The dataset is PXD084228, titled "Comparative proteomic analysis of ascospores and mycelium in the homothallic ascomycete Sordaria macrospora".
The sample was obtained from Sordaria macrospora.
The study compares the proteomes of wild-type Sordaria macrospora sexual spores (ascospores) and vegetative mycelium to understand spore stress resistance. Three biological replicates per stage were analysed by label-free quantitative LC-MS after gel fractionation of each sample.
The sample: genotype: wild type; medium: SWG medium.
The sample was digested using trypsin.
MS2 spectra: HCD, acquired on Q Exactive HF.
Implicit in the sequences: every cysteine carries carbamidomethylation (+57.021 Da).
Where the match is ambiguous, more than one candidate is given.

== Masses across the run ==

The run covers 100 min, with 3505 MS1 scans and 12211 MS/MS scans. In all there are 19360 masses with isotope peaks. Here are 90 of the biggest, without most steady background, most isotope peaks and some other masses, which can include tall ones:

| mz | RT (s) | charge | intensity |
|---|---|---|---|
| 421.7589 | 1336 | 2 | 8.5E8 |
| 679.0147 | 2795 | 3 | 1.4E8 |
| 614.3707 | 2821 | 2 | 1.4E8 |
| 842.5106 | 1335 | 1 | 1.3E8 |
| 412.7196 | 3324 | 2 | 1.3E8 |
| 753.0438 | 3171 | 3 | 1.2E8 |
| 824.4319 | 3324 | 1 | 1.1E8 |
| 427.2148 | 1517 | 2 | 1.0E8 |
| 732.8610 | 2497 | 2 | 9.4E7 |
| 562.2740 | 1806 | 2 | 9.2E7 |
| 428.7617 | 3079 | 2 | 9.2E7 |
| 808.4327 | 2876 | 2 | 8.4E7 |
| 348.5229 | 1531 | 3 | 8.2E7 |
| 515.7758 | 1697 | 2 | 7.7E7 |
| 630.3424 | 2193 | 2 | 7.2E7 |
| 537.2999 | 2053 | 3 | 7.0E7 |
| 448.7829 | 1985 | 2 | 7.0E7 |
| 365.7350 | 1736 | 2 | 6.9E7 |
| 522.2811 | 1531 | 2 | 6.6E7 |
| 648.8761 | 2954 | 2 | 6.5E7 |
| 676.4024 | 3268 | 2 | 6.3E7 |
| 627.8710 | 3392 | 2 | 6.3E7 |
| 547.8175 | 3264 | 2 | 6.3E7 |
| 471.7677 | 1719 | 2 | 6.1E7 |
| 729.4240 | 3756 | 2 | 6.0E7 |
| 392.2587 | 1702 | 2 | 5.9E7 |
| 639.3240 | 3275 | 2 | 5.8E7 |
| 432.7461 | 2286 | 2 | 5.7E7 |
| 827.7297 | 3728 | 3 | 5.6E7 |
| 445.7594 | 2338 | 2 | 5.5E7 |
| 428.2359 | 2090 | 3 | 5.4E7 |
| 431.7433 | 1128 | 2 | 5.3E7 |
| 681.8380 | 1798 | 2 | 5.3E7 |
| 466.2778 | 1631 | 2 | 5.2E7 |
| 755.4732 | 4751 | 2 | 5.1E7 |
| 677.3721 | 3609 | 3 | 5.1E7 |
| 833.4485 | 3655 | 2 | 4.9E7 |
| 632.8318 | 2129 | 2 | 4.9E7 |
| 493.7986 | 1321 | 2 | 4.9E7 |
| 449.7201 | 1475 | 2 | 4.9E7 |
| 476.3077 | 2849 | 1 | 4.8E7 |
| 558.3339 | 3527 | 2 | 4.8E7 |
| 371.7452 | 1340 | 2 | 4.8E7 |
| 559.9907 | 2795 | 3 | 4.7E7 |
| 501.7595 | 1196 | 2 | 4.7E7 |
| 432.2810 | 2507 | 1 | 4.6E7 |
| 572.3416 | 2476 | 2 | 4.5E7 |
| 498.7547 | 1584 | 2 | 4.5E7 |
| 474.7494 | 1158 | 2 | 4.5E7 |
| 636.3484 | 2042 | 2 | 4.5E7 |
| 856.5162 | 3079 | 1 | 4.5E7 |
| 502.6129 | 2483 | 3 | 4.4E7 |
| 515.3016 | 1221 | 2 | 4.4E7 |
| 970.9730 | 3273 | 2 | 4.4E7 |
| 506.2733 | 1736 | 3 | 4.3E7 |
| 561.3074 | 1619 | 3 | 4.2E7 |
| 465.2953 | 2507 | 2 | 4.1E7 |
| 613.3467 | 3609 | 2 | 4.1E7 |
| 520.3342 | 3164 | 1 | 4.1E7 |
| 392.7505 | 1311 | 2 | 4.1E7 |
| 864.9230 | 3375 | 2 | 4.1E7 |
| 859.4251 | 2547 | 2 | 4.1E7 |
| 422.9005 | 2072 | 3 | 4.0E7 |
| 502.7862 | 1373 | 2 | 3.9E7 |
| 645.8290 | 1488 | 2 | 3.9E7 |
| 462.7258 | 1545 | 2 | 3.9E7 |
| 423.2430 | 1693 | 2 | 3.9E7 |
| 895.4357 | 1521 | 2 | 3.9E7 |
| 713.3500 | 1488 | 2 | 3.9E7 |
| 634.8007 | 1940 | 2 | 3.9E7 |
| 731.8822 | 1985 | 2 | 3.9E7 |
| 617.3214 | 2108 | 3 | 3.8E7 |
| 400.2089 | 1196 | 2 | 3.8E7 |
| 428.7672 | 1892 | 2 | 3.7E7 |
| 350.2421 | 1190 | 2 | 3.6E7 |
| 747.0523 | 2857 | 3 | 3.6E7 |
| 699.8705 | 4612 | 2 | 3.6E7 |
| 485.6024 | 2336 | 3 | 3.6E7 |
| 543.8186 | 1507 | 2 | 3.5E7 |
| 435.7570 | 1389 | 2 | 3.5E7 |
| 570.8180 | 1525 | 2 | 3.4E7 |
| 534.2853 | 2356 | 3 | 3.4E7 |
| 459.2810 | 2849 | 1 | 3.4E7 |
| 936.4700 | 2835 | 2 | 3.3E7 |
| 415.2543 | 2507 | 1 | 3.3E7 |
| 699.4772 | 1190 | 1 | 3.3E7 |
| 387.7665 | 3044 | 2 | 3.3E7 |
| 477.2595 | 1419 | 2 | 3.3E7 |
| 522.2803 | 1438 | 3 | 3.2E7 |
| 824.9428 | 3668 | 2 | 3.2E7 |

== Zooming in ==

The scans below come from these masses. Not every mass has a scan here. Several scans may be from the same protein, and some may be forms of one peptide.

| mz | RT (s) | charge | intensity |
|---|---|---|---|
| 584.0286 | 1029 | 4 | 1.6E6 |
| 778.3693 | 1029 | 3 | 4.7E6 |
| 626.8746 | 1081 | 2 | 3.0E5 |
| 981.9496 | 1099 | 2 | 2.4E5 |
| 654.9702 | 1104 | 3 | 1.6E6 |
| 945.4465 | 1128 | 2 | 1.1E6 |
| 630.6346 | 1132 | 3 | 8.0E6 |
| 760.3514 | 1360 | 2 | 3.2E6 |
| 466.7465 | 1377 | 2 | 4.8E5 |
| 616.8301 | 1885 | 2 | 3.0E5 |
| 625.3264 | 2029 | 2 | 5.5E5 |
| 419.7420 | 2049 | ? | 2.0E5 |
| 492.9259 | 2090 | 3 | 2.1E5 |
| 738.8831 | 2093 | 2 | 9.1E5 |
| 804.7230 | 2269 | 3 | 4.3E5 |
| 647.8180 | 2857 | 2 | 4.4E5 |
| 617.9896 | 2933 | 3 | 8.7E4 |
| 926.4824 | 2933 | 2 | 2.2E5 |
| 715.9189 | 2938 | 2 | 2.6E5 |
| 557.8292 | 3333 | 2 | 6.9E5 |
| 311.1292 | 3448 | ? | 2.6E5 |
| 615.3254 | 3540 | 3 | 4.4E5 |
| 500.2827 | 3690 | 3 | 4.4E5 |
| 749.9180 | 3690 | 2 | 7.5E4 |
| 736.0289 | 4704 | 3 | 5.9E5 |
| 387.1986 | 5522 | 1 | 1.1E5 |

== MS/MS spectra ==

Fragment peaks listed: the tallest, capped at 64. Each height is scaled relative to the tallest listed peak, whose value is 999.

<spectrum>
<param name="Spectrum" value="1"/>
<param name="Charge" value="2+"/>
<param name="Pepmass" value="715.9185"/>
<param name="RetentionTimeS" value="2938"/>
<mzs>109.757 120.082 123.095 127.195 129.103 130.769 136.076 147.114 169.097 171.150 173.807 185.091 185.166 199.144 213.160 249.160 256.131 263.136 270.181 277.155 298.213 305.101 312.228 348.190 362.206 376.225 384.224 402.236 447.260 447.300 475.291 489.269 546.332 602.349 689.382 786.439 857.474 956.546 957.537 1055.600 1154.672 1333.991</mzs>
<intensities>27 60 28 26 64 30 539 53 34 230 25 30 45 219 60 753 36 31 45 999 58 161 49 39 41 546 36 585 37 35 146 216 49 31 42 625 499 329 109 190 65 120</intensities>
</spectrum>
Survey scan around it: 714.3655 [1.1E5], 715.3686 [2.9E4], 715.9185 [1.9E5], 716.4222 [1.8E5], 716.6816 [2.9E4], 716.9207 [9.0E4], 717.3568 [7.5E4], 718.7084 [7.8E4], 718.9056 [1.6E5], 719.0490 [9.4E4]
Annotation:
mz,ion
129.103,y1-H2O
136.076,immonium Y
147.114,y1
169.097,internal-AP
171.150,internal-VV-CO
185.091,internal-PS
185.166,internal-LV-CO
199.144,internal-VV
213.160,internal-LV
249.160,a2
256.131,internal-APS
270.181,internal-VVA
277.155,b2
298.213,internal-VVV
312.228,internal-LVV
376.225,b3
384.224,y4-H2O
402.236,y4
447.300,a4
475.291,b4
489.269,y5
602.349,y6
689.382,y7
786.439,y8
857.474,y9
956.546,y10
1055.600,y11
1154.672,y12
Peptide matches:
* YLVVVAPSLSPSAK | confident
Source protein: Ureidoglycolate hydrolase (SMACR_06275, A0A8S8ZWN3)

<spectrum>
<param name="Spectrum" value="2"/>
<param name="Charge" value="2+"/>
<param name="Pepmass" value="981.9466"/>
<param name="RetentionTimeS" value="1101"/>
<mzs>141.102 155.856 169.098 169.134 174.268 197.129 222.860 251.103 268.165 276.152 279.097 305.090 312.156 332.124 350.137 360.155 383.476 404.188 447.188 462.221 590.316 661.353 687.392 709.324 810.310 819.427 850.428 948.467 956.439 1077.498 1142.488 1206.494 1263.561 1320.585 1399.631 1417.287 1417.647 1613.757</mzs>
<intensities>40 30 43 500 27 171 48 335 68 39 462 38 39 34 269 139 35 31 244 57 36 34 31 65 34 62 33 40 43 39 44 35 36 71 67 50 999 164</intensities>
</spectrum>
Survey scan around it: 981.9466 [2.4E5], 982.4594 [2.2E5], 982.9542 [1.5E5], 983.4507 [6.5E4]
Annotation:
mz,ion
141.102,internal-AP-CO
169.098,internal-AP
169.134,internal-PV-CO
197.129,internal-PV
251.103,a2
268.165,internal-APV
276.152,y2
279.097,b2
332.124,b3-H2O
350.137,b3
447.188,b4
462.221,y4
590.316,y5
661.353,y6
709.324,y14 2+
819.427,y8
948.467,y9
1077.498,y10
1263.561,y12
1320.585,y13
1399.631,y14-H2O
1417.647,y14
1613.757,y16
Peptide matches:
* DYAPVPGGEEEGTAKGEEK | fairly confident
Source protein: SHSP domain-containing protein (SMACR_05679, A0A8S8ZEY1)

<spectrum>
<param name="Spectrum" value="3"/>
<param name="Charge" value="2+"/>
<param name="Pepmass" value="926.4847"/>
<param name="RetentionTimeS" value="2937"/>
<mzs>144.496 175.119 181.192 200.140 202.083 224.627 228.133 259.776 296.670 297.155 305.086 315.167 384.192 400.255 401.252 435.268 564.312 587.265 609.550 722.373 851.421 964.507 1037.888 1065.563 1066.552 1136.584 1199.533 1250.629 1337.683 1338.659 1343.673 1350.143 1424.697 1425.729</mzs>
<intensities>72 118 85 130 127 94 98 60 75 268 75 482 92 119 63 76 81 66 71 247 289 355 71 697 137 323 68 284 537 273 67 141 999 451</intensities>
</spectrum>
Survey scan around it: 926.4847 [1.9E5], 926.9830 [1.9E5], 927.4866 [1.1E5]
Annotation:
mz,ion
175.119,y1
200.140,internal-NL-CO
202.083,internal-SN
228.133,internal-NL
297.155,b3-H2O
315.167,b3
435.268,y3
564.312,y4
722.373,y6
851.421,y7
964.507,y8
1065.563,y9
1136.584,y10
1250.629,y11
1337.683,y12
1424.697,y13
Peptide matches:
* LSNLSSNATLESAEFIR | fairly confident
Source protein: Dol-P-Man:Man(5)GlcNAc(2)-PP-Dol alpha-1,3-mannosyltransferase (SMACR_03603, A0A8S9A2E4)

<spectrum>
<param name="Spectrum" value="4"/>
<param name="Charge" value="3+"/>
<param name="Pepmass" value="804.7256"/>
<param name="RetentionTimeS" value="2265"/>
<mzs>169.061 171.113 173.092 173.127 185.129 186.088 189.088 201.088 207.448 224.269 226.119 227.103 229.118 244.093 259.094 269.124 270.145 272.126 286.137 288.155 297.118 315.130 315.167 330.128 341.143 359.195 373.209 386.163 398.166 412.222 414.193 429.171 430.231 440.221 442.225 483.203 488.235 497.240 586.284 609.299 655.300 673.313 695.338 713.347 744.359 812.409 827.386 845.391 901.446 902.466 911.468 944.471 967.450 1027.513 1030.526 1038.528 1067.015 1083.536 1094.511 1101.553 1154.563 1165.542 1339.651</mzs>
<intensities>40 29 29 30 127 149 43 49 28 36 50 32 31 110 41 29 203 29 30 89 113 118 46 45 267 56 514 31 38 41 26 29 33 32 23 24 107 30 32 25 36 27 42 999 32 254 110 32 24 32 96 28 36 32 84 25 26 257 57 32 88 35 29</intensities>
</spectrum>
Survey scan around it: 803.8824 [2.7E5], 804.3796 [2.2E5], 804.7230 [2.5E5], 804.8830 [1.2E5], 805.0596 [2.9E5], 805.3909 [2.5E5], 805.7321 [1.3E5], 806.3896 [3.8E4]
Annotation:
mz,ion
171.113,internal-VA
173.092,internal-AT
186.088,internal-GQ
189.088,b2
226.119,internal-PQ
227.103,internal-PE
229.118,internal-VE
244.093,internal-QD
270.145,b3-H2O
272.126,internal-GDV
288.155,b3
297.118,internal-EGQ-H2O
315.130,internal-EGQ
341.143,internal-PQD
359.195,b4
373.209,y3
412.222,b5-H2O
430.231,b5
488.235,y4
655.300,b8-H2O
673.313,b8
695.338,y6-H2O
713.347,y6
744.359,b9
812.409,y7
827.386,b10-H2O
845.391,b10
944.471,b11
1083.536,y10
1154.563,y11
1339.651,y13
Peptide matches:
* TSVAAN(+0.98)GAATVEGQAGDVVPQDPEK | fairly confident
Source protein: Thioredoxin domain-containing protein (SMACR_08463, A0A8S8ZHC2)

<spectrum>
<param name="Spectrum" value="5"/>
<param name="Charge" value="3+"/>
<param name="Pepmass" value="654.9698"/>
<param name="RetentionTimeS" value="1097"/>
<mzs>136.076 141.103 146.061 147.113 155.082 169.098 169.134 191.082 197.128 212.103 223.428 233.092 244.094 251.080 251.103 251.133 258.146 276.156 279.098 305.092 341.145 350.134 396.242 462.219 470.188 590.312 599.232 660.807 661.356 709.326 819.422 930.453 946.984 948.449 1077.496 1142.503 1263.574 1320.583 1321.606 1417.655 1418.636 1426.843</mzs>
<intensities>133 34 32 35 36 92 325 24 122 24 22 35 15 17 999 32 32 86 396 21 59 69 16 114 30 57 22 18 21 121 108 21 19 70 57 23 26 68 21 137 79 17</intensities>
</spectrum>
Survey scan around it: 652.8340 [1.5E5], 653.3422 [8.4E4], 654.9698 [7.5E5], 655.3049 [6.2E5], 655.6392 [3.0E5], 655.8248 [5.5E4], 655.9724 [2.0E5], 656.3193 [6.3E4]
The same neutral mass as scan 2, in a different charge state and at about the same time. The peaks in common include scan 2's y6, y8, y9, y10, y12, y13, y14 and y14 2+.
Annotation:
mz,ion
136.076,immonium Y
141.103,internal-AP-CO
147.113,y1
155.082,internal-PG
169.098,internal-AP
169.134,internal-PV-CO
197.128,internal-PV
212.103,internal-PGG
244.094,internal-GGE
251.103,a2
258.146,y2-H2O
276.156,y2
279.098,b2
341.145,internal-PGGE
350.134,b3
462.219,y4
470.188,internal-PGGEE
590.312,y5
599.232,internal-PGGEEE
660.807,y13 2+
661.356,y6
709.326,y14 2+
819.422,y8
930.453,y9-H2O
948.449,y9
1077.496,y10
1263.574,y12
1320.583,y13
1417.655,y14
Peptide matches:
* DYAPVPGGEEEGTAKGEEK | confident
Source protein: SHSP domain-containing protein (SMACR_05679, A0A8S8ZEY1)

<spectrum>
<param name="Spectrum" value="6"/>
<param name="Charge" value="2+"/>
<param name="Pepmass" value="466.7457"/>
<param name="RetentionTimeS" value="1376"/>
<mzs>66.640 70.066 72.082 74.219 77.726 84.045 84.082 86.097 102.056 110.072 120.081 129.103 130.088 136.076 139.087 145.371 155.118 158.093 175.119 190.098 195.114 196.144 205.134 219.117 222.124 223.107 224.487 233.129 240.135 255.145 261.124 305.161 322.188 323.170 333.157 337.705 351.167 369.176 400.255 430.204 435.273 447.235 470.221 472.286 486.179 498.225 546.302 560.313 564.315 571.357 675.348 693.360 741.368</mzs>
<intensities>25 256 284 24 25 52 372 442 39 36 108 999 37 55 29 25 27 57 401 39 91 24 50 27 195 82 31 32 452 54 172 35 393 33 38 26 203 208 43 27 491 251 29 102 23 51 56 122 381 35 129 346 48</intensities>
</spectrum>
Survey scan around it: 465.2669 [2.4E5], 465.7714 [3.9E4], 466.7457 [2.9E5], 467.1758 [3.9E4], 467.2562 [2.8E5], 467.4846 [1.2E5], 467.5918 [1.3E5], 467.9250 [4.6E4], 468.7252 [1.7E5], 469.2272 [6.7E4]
Annotation:
mz,ion
84.045,a1
84.082,immonium K-NH3
86.097,immonium L/I
102.056,immonium E
120.081,immonium F
158.093,y1-NH3
175.119,y1
222.124,b2-H2O
223.107,b2-NH3
240.135,b2
305.161,y2-NH3
322.188,y2
351.167,b3-H2O
369.176,b3
435.273,y3
498.225,b4
546.302,y4-H2O
564.315,y4
675.348,y5-H2O
693.360,y5
Peptide matches:
* (-17.03)-QKEELFR | confident
Source protein: Thioredoxin domain-containing protein (SMACR_08463, A0A8S8ZHC2)

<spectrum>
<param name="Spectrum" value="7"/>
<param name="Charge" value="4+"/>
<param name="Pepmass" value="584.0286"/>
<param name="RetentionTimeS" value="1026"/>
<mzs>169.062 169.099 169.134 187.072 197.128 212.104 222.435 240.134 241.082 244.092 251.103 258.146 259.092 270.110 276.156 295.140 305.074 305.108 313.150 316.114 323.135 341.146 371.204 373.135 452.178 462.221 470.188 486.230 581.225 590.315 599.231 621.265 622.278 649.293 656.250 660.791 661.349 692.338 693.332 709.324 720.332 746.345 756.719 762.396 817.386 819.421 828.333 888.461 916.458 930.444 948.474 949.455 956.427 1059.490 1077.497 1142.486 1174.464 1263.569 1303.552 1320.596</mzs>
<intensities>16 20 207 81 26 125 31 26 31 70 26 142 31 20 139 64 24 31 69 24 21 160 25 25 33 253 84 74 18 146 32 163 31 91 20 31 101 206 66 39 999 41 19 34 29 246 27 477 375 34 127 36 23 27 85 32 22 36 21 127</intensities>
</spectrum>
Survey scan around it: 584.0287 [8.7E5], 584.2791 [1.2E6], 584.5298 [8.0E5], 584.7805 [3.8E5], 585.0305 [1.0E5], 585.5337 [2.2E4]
Against scan 5, the neutral mass is about 370.20 Da heavier. The peaks in common include that scan's y4, y5, y6, y8, y10, y12, y13 and y14 2+. Shifted by that mass: scan 5's b2 to 649.293 (b5 here), b3 to 720.332 (b6 here).
Annotation:
mz,ion
169.062,internal-GE-H2O
169.099,internal-AP
169.134,internal-PV-CO
187.072,internal-GE
197.128,internal-PV
212.104,internal-PGG
241.082,internal-EE-H2O
244.092,internal-GGE
258.146,y2-H2O
259.092,internal-EE
276.156,y2
316.114,internal-GEE
341.146,internal-PGGE
371.204,b3
373.135,internal-GGEE
462.221,y4
470.188,internal-PGGEE
486.230,b4
590.315,y5
599.231,internal-PGGEEE
649.293,b5
660.791,y13 2+
661.349,y6
692.338,a6
693.332,b13 2+
709.324,y14 2+
720.332,b6
762.396,y7
817.386,b7
819.421,y8
888.461,a8
916.458,b8
930.444,y9-H2O
948.474,y9
956.427,b19-NH3 2+
1059.490,y10-H2O
1077.497,y10
1263.569,y12
1303.552,y13-NH3
1320.596,y13
Peptide matches:
* VDRDYAPVPGGEEEGTAKGEEK | confident
Source protein: SHSP domain-containing protein (SMACR_05679, A0A8S8ZEY1)

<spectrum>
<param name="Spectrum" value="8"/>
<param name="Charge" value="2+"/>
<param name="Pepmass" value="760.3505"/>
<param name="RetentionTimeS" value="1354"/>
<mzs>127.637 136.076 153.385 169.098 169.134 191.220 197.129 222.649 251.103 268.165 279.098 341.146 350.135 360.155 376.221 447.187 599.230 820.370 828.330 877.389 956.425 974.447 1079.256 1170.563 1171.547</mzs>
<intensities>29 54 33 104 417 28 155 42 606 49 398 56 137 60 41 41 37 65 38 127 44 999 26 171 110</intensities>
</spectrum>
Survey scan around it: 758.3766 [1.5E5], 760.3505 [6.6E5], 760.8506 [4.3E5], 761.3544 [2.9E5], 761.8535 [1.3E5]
Relative to scan 2, the neutral mass is about 443.19 Da lighter. Recurring here: scan 2's b2, b3 and b4. Shifted by that mass: that scan's y12 to 820.370 (y8 here), y13 to 877.389 (y9 here), y14 to 974.447 (y10 here), y16 to 1170.563 (y12 here).
Annotation:
mz,ion
136.076,immonium Y
169.098,internal-AP
169.134,internal-PV-CO
197.129,internal-PV
251.103,a2
268.165,internal-APV
279.098,b2
341.146,internal-PGGE
350.135,b3
376.221,y4
447.187,b4
599.230,internal-PGGEEE
820.370,y8
877.389,y9
956.425,y10-H2O
974.447,y10
1170.563,y12
Peptide matches:
* DYAPVPGGEEEGTAK | confident
Source protein: SHSP domain-containing protein (SMACR_05679, A0A8S8ZEY1)

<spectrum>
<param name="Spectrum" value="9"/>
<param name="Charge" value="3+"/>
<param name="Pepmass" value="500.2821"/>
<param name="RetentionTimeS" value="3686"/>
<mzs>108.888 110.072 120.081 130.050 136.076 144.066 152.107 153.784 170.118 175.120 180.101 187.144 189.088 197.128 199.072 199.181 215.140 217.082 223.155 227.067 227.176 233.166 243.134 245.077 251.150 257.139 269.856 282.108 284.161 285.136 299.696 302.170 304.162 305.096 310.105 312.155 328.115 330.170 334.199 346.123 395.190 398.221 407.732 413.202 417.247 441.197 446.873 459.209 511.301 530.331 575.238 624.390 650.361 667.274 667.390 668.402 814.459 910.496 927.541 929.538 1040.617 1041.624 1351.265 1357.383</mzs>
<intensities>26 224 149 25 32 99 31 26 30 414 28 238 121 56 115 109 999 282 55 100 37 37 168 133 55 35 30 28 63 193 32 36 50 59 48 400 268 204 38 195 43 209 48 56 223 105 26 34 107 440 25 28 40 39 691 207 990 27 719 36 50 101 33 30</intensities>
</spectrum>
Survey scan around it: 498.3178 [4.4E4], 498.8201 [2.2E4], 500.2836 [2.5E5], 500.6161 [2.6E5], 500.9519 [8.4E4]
Annotation:
mz,ion
110.072,immonium H
120.081,immonium F
175.120,y1
189.088,internal-DT-CO
199.072,internal-DT-H2O
199.181,internal-II-CO
215.140,a2
217.082,internal-DT
223.155,internal-HL-CO
227.067,internal-ED-H2O
227.176,internal-II
243.134,b2
245.077,internal-ED
251.150,internal-HL
257.139,internal-FH-CO
285.136,internal-FH
304.162,y2
328.115,internal-EDT-H2O
330.170,a3
334.199,y5 2+
346.123,internal-EDT
398.221,internal-IFH
407.732,y6 2+
417.247,y3
441.197,b4-H2O
459.209,b4
511.301,internal-IIFH
530.331,y4
650.361,y5-NH3
667.390,y5
814.459,y6
927.541,y7
1040.617,y8
Peptide matches:
* LEDTIIFHLIER | confident
Source protein: Chorismate mutase (SMACR_04794, A0A8S9A422)

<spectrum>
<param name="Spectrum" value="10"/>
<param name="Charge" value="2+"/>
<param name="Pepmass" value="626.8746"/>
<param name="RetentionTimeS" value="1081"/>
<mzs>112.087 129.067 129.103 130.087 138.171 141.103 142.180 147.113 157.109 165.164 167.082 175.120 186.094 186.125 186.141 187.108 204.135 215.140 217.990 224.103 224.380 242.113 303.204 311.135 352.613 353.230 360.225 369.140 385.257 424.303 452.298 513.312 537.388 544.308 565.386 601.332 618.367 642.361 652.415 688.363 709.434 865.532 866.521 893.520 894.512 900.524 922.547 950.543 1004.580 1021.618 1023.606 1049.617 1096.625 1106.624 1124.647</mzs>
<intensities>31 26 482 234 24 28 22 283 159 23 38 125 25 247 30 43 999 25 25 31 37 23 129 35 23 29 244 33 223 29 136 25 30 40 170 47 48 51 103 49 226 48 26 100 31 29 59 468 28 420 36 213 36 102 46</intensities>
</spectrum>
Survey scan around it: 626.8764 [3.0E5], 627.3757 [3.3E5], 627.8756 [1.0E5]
Annotation:
mz,ion
112.087,immonium R-NH3
129.103,y1-H2O
130.087,y1-NH3
147.113,y1
186.125,y2-H2O
187.108,y2-NH3
204.135,y2
224.103,internal-SGP-H2O
242.113,internal-SGP
303.204,y3
353.230,b3
360.225,y4
424.303,a4
452.298,b4
537.388,a5
544.308,y6
565.386,b5
601.332,y7
618.367,precursor-NH3 2+
652.415,b6
688.363,y8
709.434,b7
865.532,a9
893.520,b9
900.524,y10
922.547,a10
950.543,b10
1021.618,a11
1049.617,b11
1096.625,y12
1106.624,b12
Peptide matches:
* RPVVISGPSGVGK | confident
Source protein: guanylate kinase (SMACR_01050, A0A8S8ZW15)

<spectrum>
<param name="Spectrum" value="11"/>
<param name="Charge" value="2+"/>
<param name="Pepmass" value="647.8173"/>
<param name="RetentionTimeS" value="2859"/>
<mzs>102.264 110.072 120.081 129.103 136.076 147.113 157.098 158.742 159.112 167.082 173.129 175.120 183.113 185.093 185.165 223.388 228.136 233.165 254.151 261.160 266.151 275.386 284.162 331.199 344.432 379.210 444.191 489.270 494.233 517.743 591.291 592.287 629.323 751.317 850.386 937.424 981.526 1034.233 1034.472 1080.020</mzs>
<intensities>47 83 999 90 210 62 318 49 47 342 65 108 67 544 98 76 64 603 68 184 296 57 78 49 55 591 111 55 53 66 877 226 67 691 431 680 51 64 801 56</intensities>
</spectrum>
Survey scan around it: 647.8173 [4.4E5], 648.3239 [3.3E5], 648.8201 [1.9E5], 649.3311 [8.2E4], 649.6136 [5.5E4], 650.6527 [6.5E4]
Annotation:
mz,ion
120.081,immonium F
157.098,internal-PS-CO
167.082,internal-PS-H2O
175.120,y1
185.093,internal-PS
233.165,a2
261.160,b2
266.151,internal-PSV-H2O
284.162,internal-PSV
379.210,y3
444.191,internal-PSVC
494.233,y4
517.743,y9 2+
591.291,y5
751.317,y6
850.386,y7
937.424,y8
1034.472,y9
Peptide matches:
* FLPSVCPDFGR | confident
Source protein: Chorismate mutase (SMACR_04794, A0A8S9A422)

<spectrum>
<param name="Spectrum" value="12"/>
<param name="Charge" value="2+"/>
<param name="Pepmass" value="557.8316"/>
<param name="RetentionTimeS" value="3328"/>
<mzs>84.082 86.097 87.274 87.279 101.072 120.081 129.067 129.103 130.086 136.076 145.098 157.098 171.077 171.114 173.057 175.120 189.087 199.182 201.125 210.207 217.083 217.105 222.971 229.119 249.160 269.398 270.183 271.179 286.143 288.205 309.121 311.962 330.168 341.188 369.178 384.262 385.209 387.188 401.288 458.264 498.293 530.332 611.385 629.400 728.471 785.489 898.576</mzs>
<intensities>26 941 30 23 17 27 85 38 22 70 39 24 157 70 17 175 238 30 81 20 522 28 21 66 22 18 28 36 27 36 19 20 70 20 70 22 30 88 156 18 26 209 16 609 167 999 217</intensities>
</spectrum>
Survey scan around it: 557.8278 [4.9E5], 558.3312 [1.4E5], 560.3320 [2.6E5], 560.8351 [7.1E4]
Annotation:
mz,ion
86.097,immonium L/I
129.103,internal-GV-CO
157.098,internal-GV
171.114,internal-IG
175.120,y1
189.087,a2
201.125,internal-DI-CO
217.083,b2
229.119,internal-DI
270.183,internal-IGV
271.179,y2-NH3
286.143,internal-DIG
288.205,y2
330.168,b3
369.178,b4-H2O
384.262,y3-NH3
385.209,internal-DIGV
387.188,b4
401.288,y3
530.332,y4
611.385,y5-H2O
629.400,y5
728.471,y6
785.489,y7
898.576,y8
Peptide matches:
* TDIGVVELLR | confident
Source protein: ABC transporter domain-containing protein (SMACR_04489, A0A8S8ZZH6)

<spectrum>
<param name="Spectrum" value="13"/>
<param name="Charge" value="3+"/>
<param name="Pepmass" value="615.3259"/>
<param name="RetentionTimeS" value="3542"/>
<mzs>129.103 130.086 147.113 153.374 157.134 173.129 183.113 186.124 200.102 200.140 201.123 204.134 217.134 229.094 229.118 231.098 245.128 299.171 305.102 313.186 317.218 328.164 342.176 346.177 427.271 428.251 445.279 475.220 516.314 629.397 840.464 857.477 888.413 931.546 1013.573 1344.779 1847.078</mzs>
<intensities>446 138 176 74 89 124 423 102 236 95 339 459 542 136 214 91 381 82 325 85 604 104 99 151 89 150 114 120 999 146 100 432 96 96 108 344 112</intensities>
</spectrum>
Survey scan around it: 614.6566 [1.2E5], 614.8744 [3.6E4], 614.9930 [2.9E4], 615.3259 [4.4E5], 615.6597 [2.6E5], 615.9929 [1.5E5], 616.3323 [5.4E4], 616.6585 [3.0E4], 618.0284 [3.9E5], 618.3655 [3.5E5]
Annotation:
mz,ion
129.103,y1-H2O
130.086,y1-NH3
147.113,y1
186.124,y2-H2O
200.102,internal-AQ
201.123,a2
204.134,y2
217.134,internal-PF-CO
229.094,internal-NN
229.118,b2
231.098,internal-TE
245.128,internal-PF
299.171,internal-NLA
313.186,internal-LAQ
317.218,y3
328.164,internal-VNN
342.176,internal-NNL
346.177,internal-PFT
428.251,y4-NH3
445.279,y4
475.220,internal-PFTE
516.314,y5
629.397,y6
840.464,y8-NH3
857.477,y8
888.413,b8
1013.573,y10
Peptide matches:
* LDPFTEQGVNNLAQLGK | confident
Source protein: Coatomer subunit zeta (SMACR_05829, A0A8S8ZLV3)

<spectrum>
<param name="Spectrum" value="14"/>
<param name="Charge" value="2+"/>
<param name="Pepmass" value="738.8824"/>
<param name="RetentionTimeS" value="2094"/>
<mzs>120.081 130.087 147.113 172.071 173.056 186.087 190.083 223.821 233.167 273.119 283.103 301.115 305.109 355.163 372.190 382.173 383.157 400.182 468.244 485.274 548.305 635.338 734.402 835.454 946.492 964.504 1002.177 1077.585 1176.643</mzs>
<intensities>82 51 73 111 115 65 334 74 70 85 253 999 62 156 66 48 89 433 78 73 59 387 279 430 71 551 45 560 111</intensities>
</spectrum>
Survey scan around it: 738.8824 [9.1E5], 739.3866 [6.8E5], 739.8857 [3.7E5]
Annotation:
mz,ion
130.087,y1-NH3
147.113,y1
173.056,b2
186.087,internal-GQ
273.119,a3
283.103,b3-H2O
301.115,b3
372.190,a4
382.173,b4-H2O
383.157,b4-NH3
400.182,b4
548.305,y6
635.338,y7
734.402,y8
835.454,y9
946.492,y10-H2O
964.504,y10
1077.585,y11
1176.643,y12
Peptide matches:
* N(+0.98)GQVLETVSGSSAVK | fairly confident
Source protein: Thioredoxin domain-containing protein (SMACR_08463, A0A8S8ZHC2)

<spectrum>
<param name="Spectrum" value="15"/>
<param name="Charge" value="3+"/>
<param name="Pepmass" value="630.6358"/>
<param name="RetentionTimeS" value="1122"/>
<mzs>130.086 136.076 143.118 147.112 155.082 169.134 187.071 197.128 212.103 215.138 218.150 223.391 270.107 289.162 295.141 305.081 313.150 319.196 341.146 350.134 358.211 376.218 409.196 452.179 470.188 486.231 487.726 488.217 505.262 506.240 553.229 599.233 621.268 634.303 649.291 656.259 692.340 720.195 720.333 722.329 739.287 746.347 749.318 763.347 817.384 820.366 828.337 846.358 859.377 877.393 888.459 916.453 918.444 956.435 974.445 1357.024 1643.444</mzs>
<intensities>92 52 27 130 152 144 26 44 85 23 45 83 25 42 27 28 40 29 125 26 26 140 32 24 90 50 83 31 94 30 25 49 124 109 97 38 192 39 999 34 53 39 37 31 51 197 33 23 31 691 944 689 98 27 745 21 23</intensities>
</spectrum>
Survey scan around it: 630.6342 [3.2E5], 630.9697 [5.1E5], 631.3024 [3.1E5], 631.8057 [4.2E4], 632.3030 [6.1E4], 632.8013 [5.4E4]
Compared with scan 8, this peptide measures about 370.20 Da heavier. The peaks in common include that scan's y4, y8, y9 and y10. Moved by the same mass: scan 8's b2 to 649.291 (b5 here), b3 to 720.333 (b6 here), b4 to 817.384 (b7 here).
Annotation:
mz,ion
130.086,y1-NH3
136.076,immonium Y
147.112,y1
155.082,internal-PG
169.134,internal-PV-CO
187.071,internal-GE
197.128,internal-PV
212.103,internal-PGG
218.150,y2
319.196,y3
341.146,internal-PGGE
350.134,internal-DYA
358.211,y4-H2O
376.218,y4
409.196,b7 2+
470.188,internal-PGGEE
486.231,b4
487.726,y10 2+
505.262,y5
599.233,internal-PGGEEE
634.303,y6
649.291,b5
692.340,a6
720.333,b6
749.318,b14-NH3 2+
763.347,y7
817.384,b7
820.366,y8
859.377,y9-H2O
877.393,y9
888.459,a8
916.453,b8
956.435,y10-H2O
974.445,y10
Peptide matches:
* VDRDYAPVPGGEEEGTAK | confident
Source protein: SHSP domain-containing protein (SMACR_05679, A0A8S8ZEY1)

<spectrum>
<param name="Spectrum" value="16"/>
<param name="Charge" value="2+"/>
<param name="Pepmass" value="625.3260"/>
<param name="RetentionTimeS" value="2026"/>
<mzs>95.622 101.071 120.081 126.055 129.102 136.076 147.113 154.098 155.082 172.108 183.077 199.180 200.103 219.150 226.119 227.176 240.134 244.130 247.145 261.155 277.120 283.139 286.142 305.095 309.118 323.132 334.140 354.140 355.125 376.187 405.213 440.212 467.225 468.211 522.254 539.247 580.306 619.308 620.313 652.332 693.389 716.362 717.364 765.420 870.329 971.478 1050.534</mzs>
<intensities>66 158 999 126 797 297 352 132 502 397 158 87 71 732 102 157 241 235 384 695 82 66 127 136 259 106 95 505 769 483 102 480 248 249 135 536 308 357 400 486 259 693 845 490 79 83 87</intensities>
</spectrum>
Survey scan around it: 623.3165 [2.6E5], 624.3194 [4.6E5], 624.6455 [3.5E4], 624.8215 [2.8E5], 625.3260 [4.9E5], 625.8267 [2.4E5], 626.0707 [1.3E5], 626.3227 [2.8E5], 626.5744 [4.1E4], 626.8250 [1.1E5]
Annotation:
mz,ion
101.071,a1
129.102,y1-H2O
136.076,immonium Y
147.113,y1
172.108,a2
183.077,b2-NH3
199.180,internal-IL-CO
200.103,b2
227.176,internal-IL
244.130,y2-NH3
261.155,y2
286.142,internal-GDI
354.140,b4-H2O
355.125,b4-NH3
376.187,y3
467.225,b5-H2O
468.211,b5-NH3
539.247,y4
580.306,b6-H2O
652.332,y5
693.389,b7-H2O
765.420,y6
971.478,b9-H2O
1050.534,y9
Peptide matches:
* QAGDILLYDNK | confident
Source protein: Coatomer subunit zeta (SMACR_05829, A0A8S8ZLV3)

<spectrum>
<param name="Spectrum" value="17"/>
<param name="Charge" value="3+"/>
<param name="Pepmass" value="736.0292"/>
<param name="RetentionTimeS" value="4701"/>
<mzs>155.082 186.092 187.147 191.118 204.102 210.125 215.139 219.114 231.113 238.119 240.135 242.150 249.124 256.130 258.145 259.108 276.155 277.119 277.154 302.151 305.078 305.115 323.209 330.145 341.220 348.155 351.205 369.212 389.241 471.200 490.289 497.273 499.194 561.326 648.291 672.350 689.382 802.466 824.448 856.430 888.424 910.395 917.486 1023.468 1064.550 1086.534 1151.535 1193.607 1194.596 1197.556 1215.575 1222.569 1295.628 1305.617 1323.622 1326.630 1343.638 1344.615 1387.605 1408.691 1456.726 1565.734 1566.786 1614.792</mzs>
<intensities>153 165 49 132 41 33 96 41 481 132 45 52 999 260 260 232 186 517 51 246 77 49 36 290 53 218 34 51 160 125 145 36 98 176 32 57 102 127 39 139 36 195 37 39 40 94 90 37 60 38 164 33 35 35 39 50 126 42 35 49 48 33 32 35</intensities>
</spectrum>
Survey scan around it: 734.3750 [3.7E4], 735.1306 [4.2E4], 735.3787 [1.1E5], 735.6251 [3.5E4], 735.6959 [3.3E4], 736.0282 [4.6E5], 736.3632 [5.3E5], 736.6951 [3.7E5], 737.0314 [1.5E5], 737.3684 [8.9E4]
Annotation:
mz,ion
155.082,internal-PG
191.118,internal-FA-CO
215.139,internal-TL
219.114,internal-FA
238.119,internal-PGT-H2O
242.150,internal-LQ
249.124,a2
256.130,internal-PGT
258.145,y2-H2O
259.108,b2-H2O
276.155,y2
277.119,b2
302.151,internal-FPG
330.145,b3-H2O
348.155,b3
369.212,internal-PGTL
389.241,y3
490.289,y4
497.273,internal-PGTLQ
561.326,y5
648.291,internal-PGTLQE(+21.98)
672.350,y6-NH3
689.382,y6
802.466,y7
856.430,y15 2+
917.486,y8
1064.550,y9
1197.556,y10-H2O
1215.575,y10
1326.630,y11-NH3
1343.638,y11
1387.605,b12-NH3
1456.726,y12
1614.792,y14
Peptide matches:
* EFAFPGTLQEFDIQATLEK plus a sodium ion in place of a proton (+21.982 Da), site not determined | fairly confident
Source protein: SHSP domain-containing protein (SMACR_05679, A0A8S8ZEY1)

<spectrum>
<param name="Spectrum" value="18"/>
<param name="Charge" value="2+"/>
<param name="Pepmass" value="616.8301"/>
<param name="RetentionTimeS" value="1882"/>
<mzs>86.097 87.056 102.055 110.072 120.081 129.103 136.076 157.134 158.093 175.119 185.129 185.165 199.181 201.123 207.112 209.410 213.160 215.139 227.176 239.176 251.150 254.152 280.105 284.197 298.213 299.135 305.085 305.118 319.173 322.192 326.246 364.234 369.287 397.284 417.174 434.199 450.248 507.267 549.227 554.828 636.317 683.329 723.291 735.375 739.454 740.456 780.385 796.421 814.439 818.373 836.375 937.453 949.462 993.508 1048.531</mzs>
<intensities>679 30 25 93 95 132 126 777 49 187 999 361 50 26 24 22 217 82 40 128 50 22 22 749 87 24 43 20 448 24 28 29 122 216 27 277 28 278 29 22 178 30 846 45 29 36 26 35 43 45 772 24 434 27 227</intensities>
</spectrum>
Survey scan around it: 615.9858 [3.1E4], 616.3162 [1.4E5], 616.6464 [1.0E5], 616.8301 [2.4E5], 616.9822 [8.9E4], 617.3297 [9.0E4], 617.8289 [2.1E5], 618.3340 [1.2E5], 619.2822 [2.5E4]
Annotation:
mz,ion
86.097,immonium L/I
157.134,a2
158.093,y1-NH3
175.119,y1
185.129,b2
185.165,internal-IV-CO
199.181,internal-IL-CO
201.123,internal-LS
213.160,internal-IV
227.176,internal-IL
284.197,b3
319.173,y3
326.246,internal-IVI
369.287,a4
397.284,b4
417.174,y4-NH3
434.199,y4
549.227,y5
723.291,y7
818.373,y8-H2O
836.375,y8
949.462,y9
1048.531,y10
Peptide matches:
* AIVILSSDDGSR | confident
Source protein: Coatomer subunit zeta (SMACR_05829, A0A8S8ZLV3)

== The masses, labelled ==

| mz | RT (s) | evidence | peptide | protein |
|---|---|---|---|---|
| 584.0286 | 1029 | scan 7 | VDRDYAPVPGGEEEGTAKGEEK | SHSP domain-containing protein (A0A8S8ZEY1) |
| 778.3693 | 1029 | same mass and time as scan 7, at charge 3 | VDRDYAPVPGGEEEGTAKGEEK | SHSP domain-containing protein (A0A8S8ZEY1) |
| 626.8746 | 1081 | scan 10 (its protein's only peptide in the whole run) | RPVVISGPSGVGK | guanylate kinase (A0A8S8ZW15) (rests on one peptide) |
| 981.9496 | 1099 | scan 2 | DYAPVPGGEEEGTAKGEEK | SHSP domain-containing protein (A0A8S8ZEY1) |
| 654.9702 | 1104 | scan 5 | DYAPVPGGEEEGTAKGEEK | SHSP domain-containing protein (A0A8S8ZEY1) |
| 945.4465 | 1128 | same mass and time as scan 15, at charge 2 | VDRDYAPVPGGEEEGTAK | SHSP domain-containing protein (A0A8S8ZEY1) |
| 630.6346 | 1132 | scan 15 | VDRDYAPVPGGEEEGTAK | SHSP domain-containing protein (A0A8S8ZEY1) |
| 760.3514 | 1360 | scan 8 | DYAPVPGGEEEGTAK | SHSP domain-containing protein (A0A8S8ZEY1) |
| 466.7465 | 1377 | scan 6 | (-17.03)-QKEELFR | Thioredoxin domain-containing protein (A0A8S8ZHC2) |
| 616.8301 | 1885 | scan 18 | AIVILSSDDGSR | Coatomer subunit zeta (A0A8S8ZLV3) |
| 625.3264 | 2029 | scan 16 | QAGDILLYDNK | Coatomer subunit zeta (A0A8S8ZLV3) |
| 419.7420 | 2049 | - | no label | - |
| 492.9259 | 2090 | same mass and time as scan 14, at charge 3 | N(+0.98)GQVLETVSGSSAVK | Thioredoxin domain-containing protein (A0A8S8ZHC2) |
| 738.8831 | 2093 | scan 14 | N(+0.98)GQVLETVSGSSAVK | Thioredoxin domain-containing protein (A0A8S8ZHC2) |
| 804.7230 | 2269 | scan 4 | TSVAAN(+0.98)GAATVEGQAGDVVPQDPEK | Thioredoxin domain-containing protein (A0A8S8ZHC2) |
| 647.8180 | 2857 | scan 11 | FLPSVCPDFGR | Chorismate mutase (A0A8S9A422) |
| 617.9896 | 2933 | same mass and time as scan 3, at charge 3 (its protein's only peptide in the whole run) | LSNLSSNATLESAEFIR | Dol-P-Man:Man(5)GlcNAc(2)-PP-Dol alpha-1,3-mannosyltransferase (A0A8S9A2E4) (rests on one peptide) |
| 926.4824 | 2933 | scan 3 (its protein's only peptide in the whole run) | LSNLSSNATLESAEFIR | Dol-P-Man:Man(5)GlcNAc(2)-PP-Dol alpha-1,3-mannosyltransferase (A0A8S9A2E4) (rests on one peptide) |
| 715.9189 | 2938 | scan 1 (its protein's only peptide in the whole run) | YLVVVAPSLSPSAK | Ureidoglycolate hydrolase (A0A8S8ZWN3) (rests on one peptide) |
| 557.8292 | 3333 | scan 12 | TDIGVVELLR | ABC transporter domain-containing protein (A0A8S8ZZH6) |
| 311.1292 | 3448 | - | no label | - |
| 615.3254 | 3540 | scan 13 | LDPFTEQGVNNLAQLGK | Coatomer subunit zeta (A0A8S8ZLV3) |
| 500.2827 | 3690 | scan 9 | LEDTIIFHLIER | Chorismate mutase (A0A8S9A422) |
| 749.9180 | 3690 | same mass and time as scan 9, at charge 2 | LEDTIIFHLIER | Chorismate mutase (A0A8S9A422) |
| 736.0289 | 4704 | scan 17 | EFAFPGTLQEFDIQATLEK with a sodium ion in place of a proton (+21.982 Da); the site is not settled | SHSP domain-containing protein (A0A8S8ZEY1) |
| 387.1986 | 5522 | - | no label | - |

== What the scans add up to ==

- Scans 2, 5, 7, 8, 15 and 17: 5 peptides of SHSP domain-containing protein (SMACR_05679, A0A8S8ZEY1). These scans cover residues 112-133 and 184-202 of its 223 residues.
- Scans 4, 6 and 14: 3 peptides of Thioredoxin domain-containing protein (SMACR_08463, A0A8S8ZHC2). These scans cover residues 90-104 and 125-156 of its 264 residues.
- Scans 9 and 11: 2 peptides of Chorismate mutase (SMACR_04794, A0A8S9A422). These scans cover residues 26-37 and 125-135 of its 269 residues.
- Scans 13, 16 and 18: 3 peptides of Coatomer subunit zeta (SMACR_05829, A0A8S8ZLV3). These scans cover residues 12-23, 77-87 and 181-197 of its 208 residues.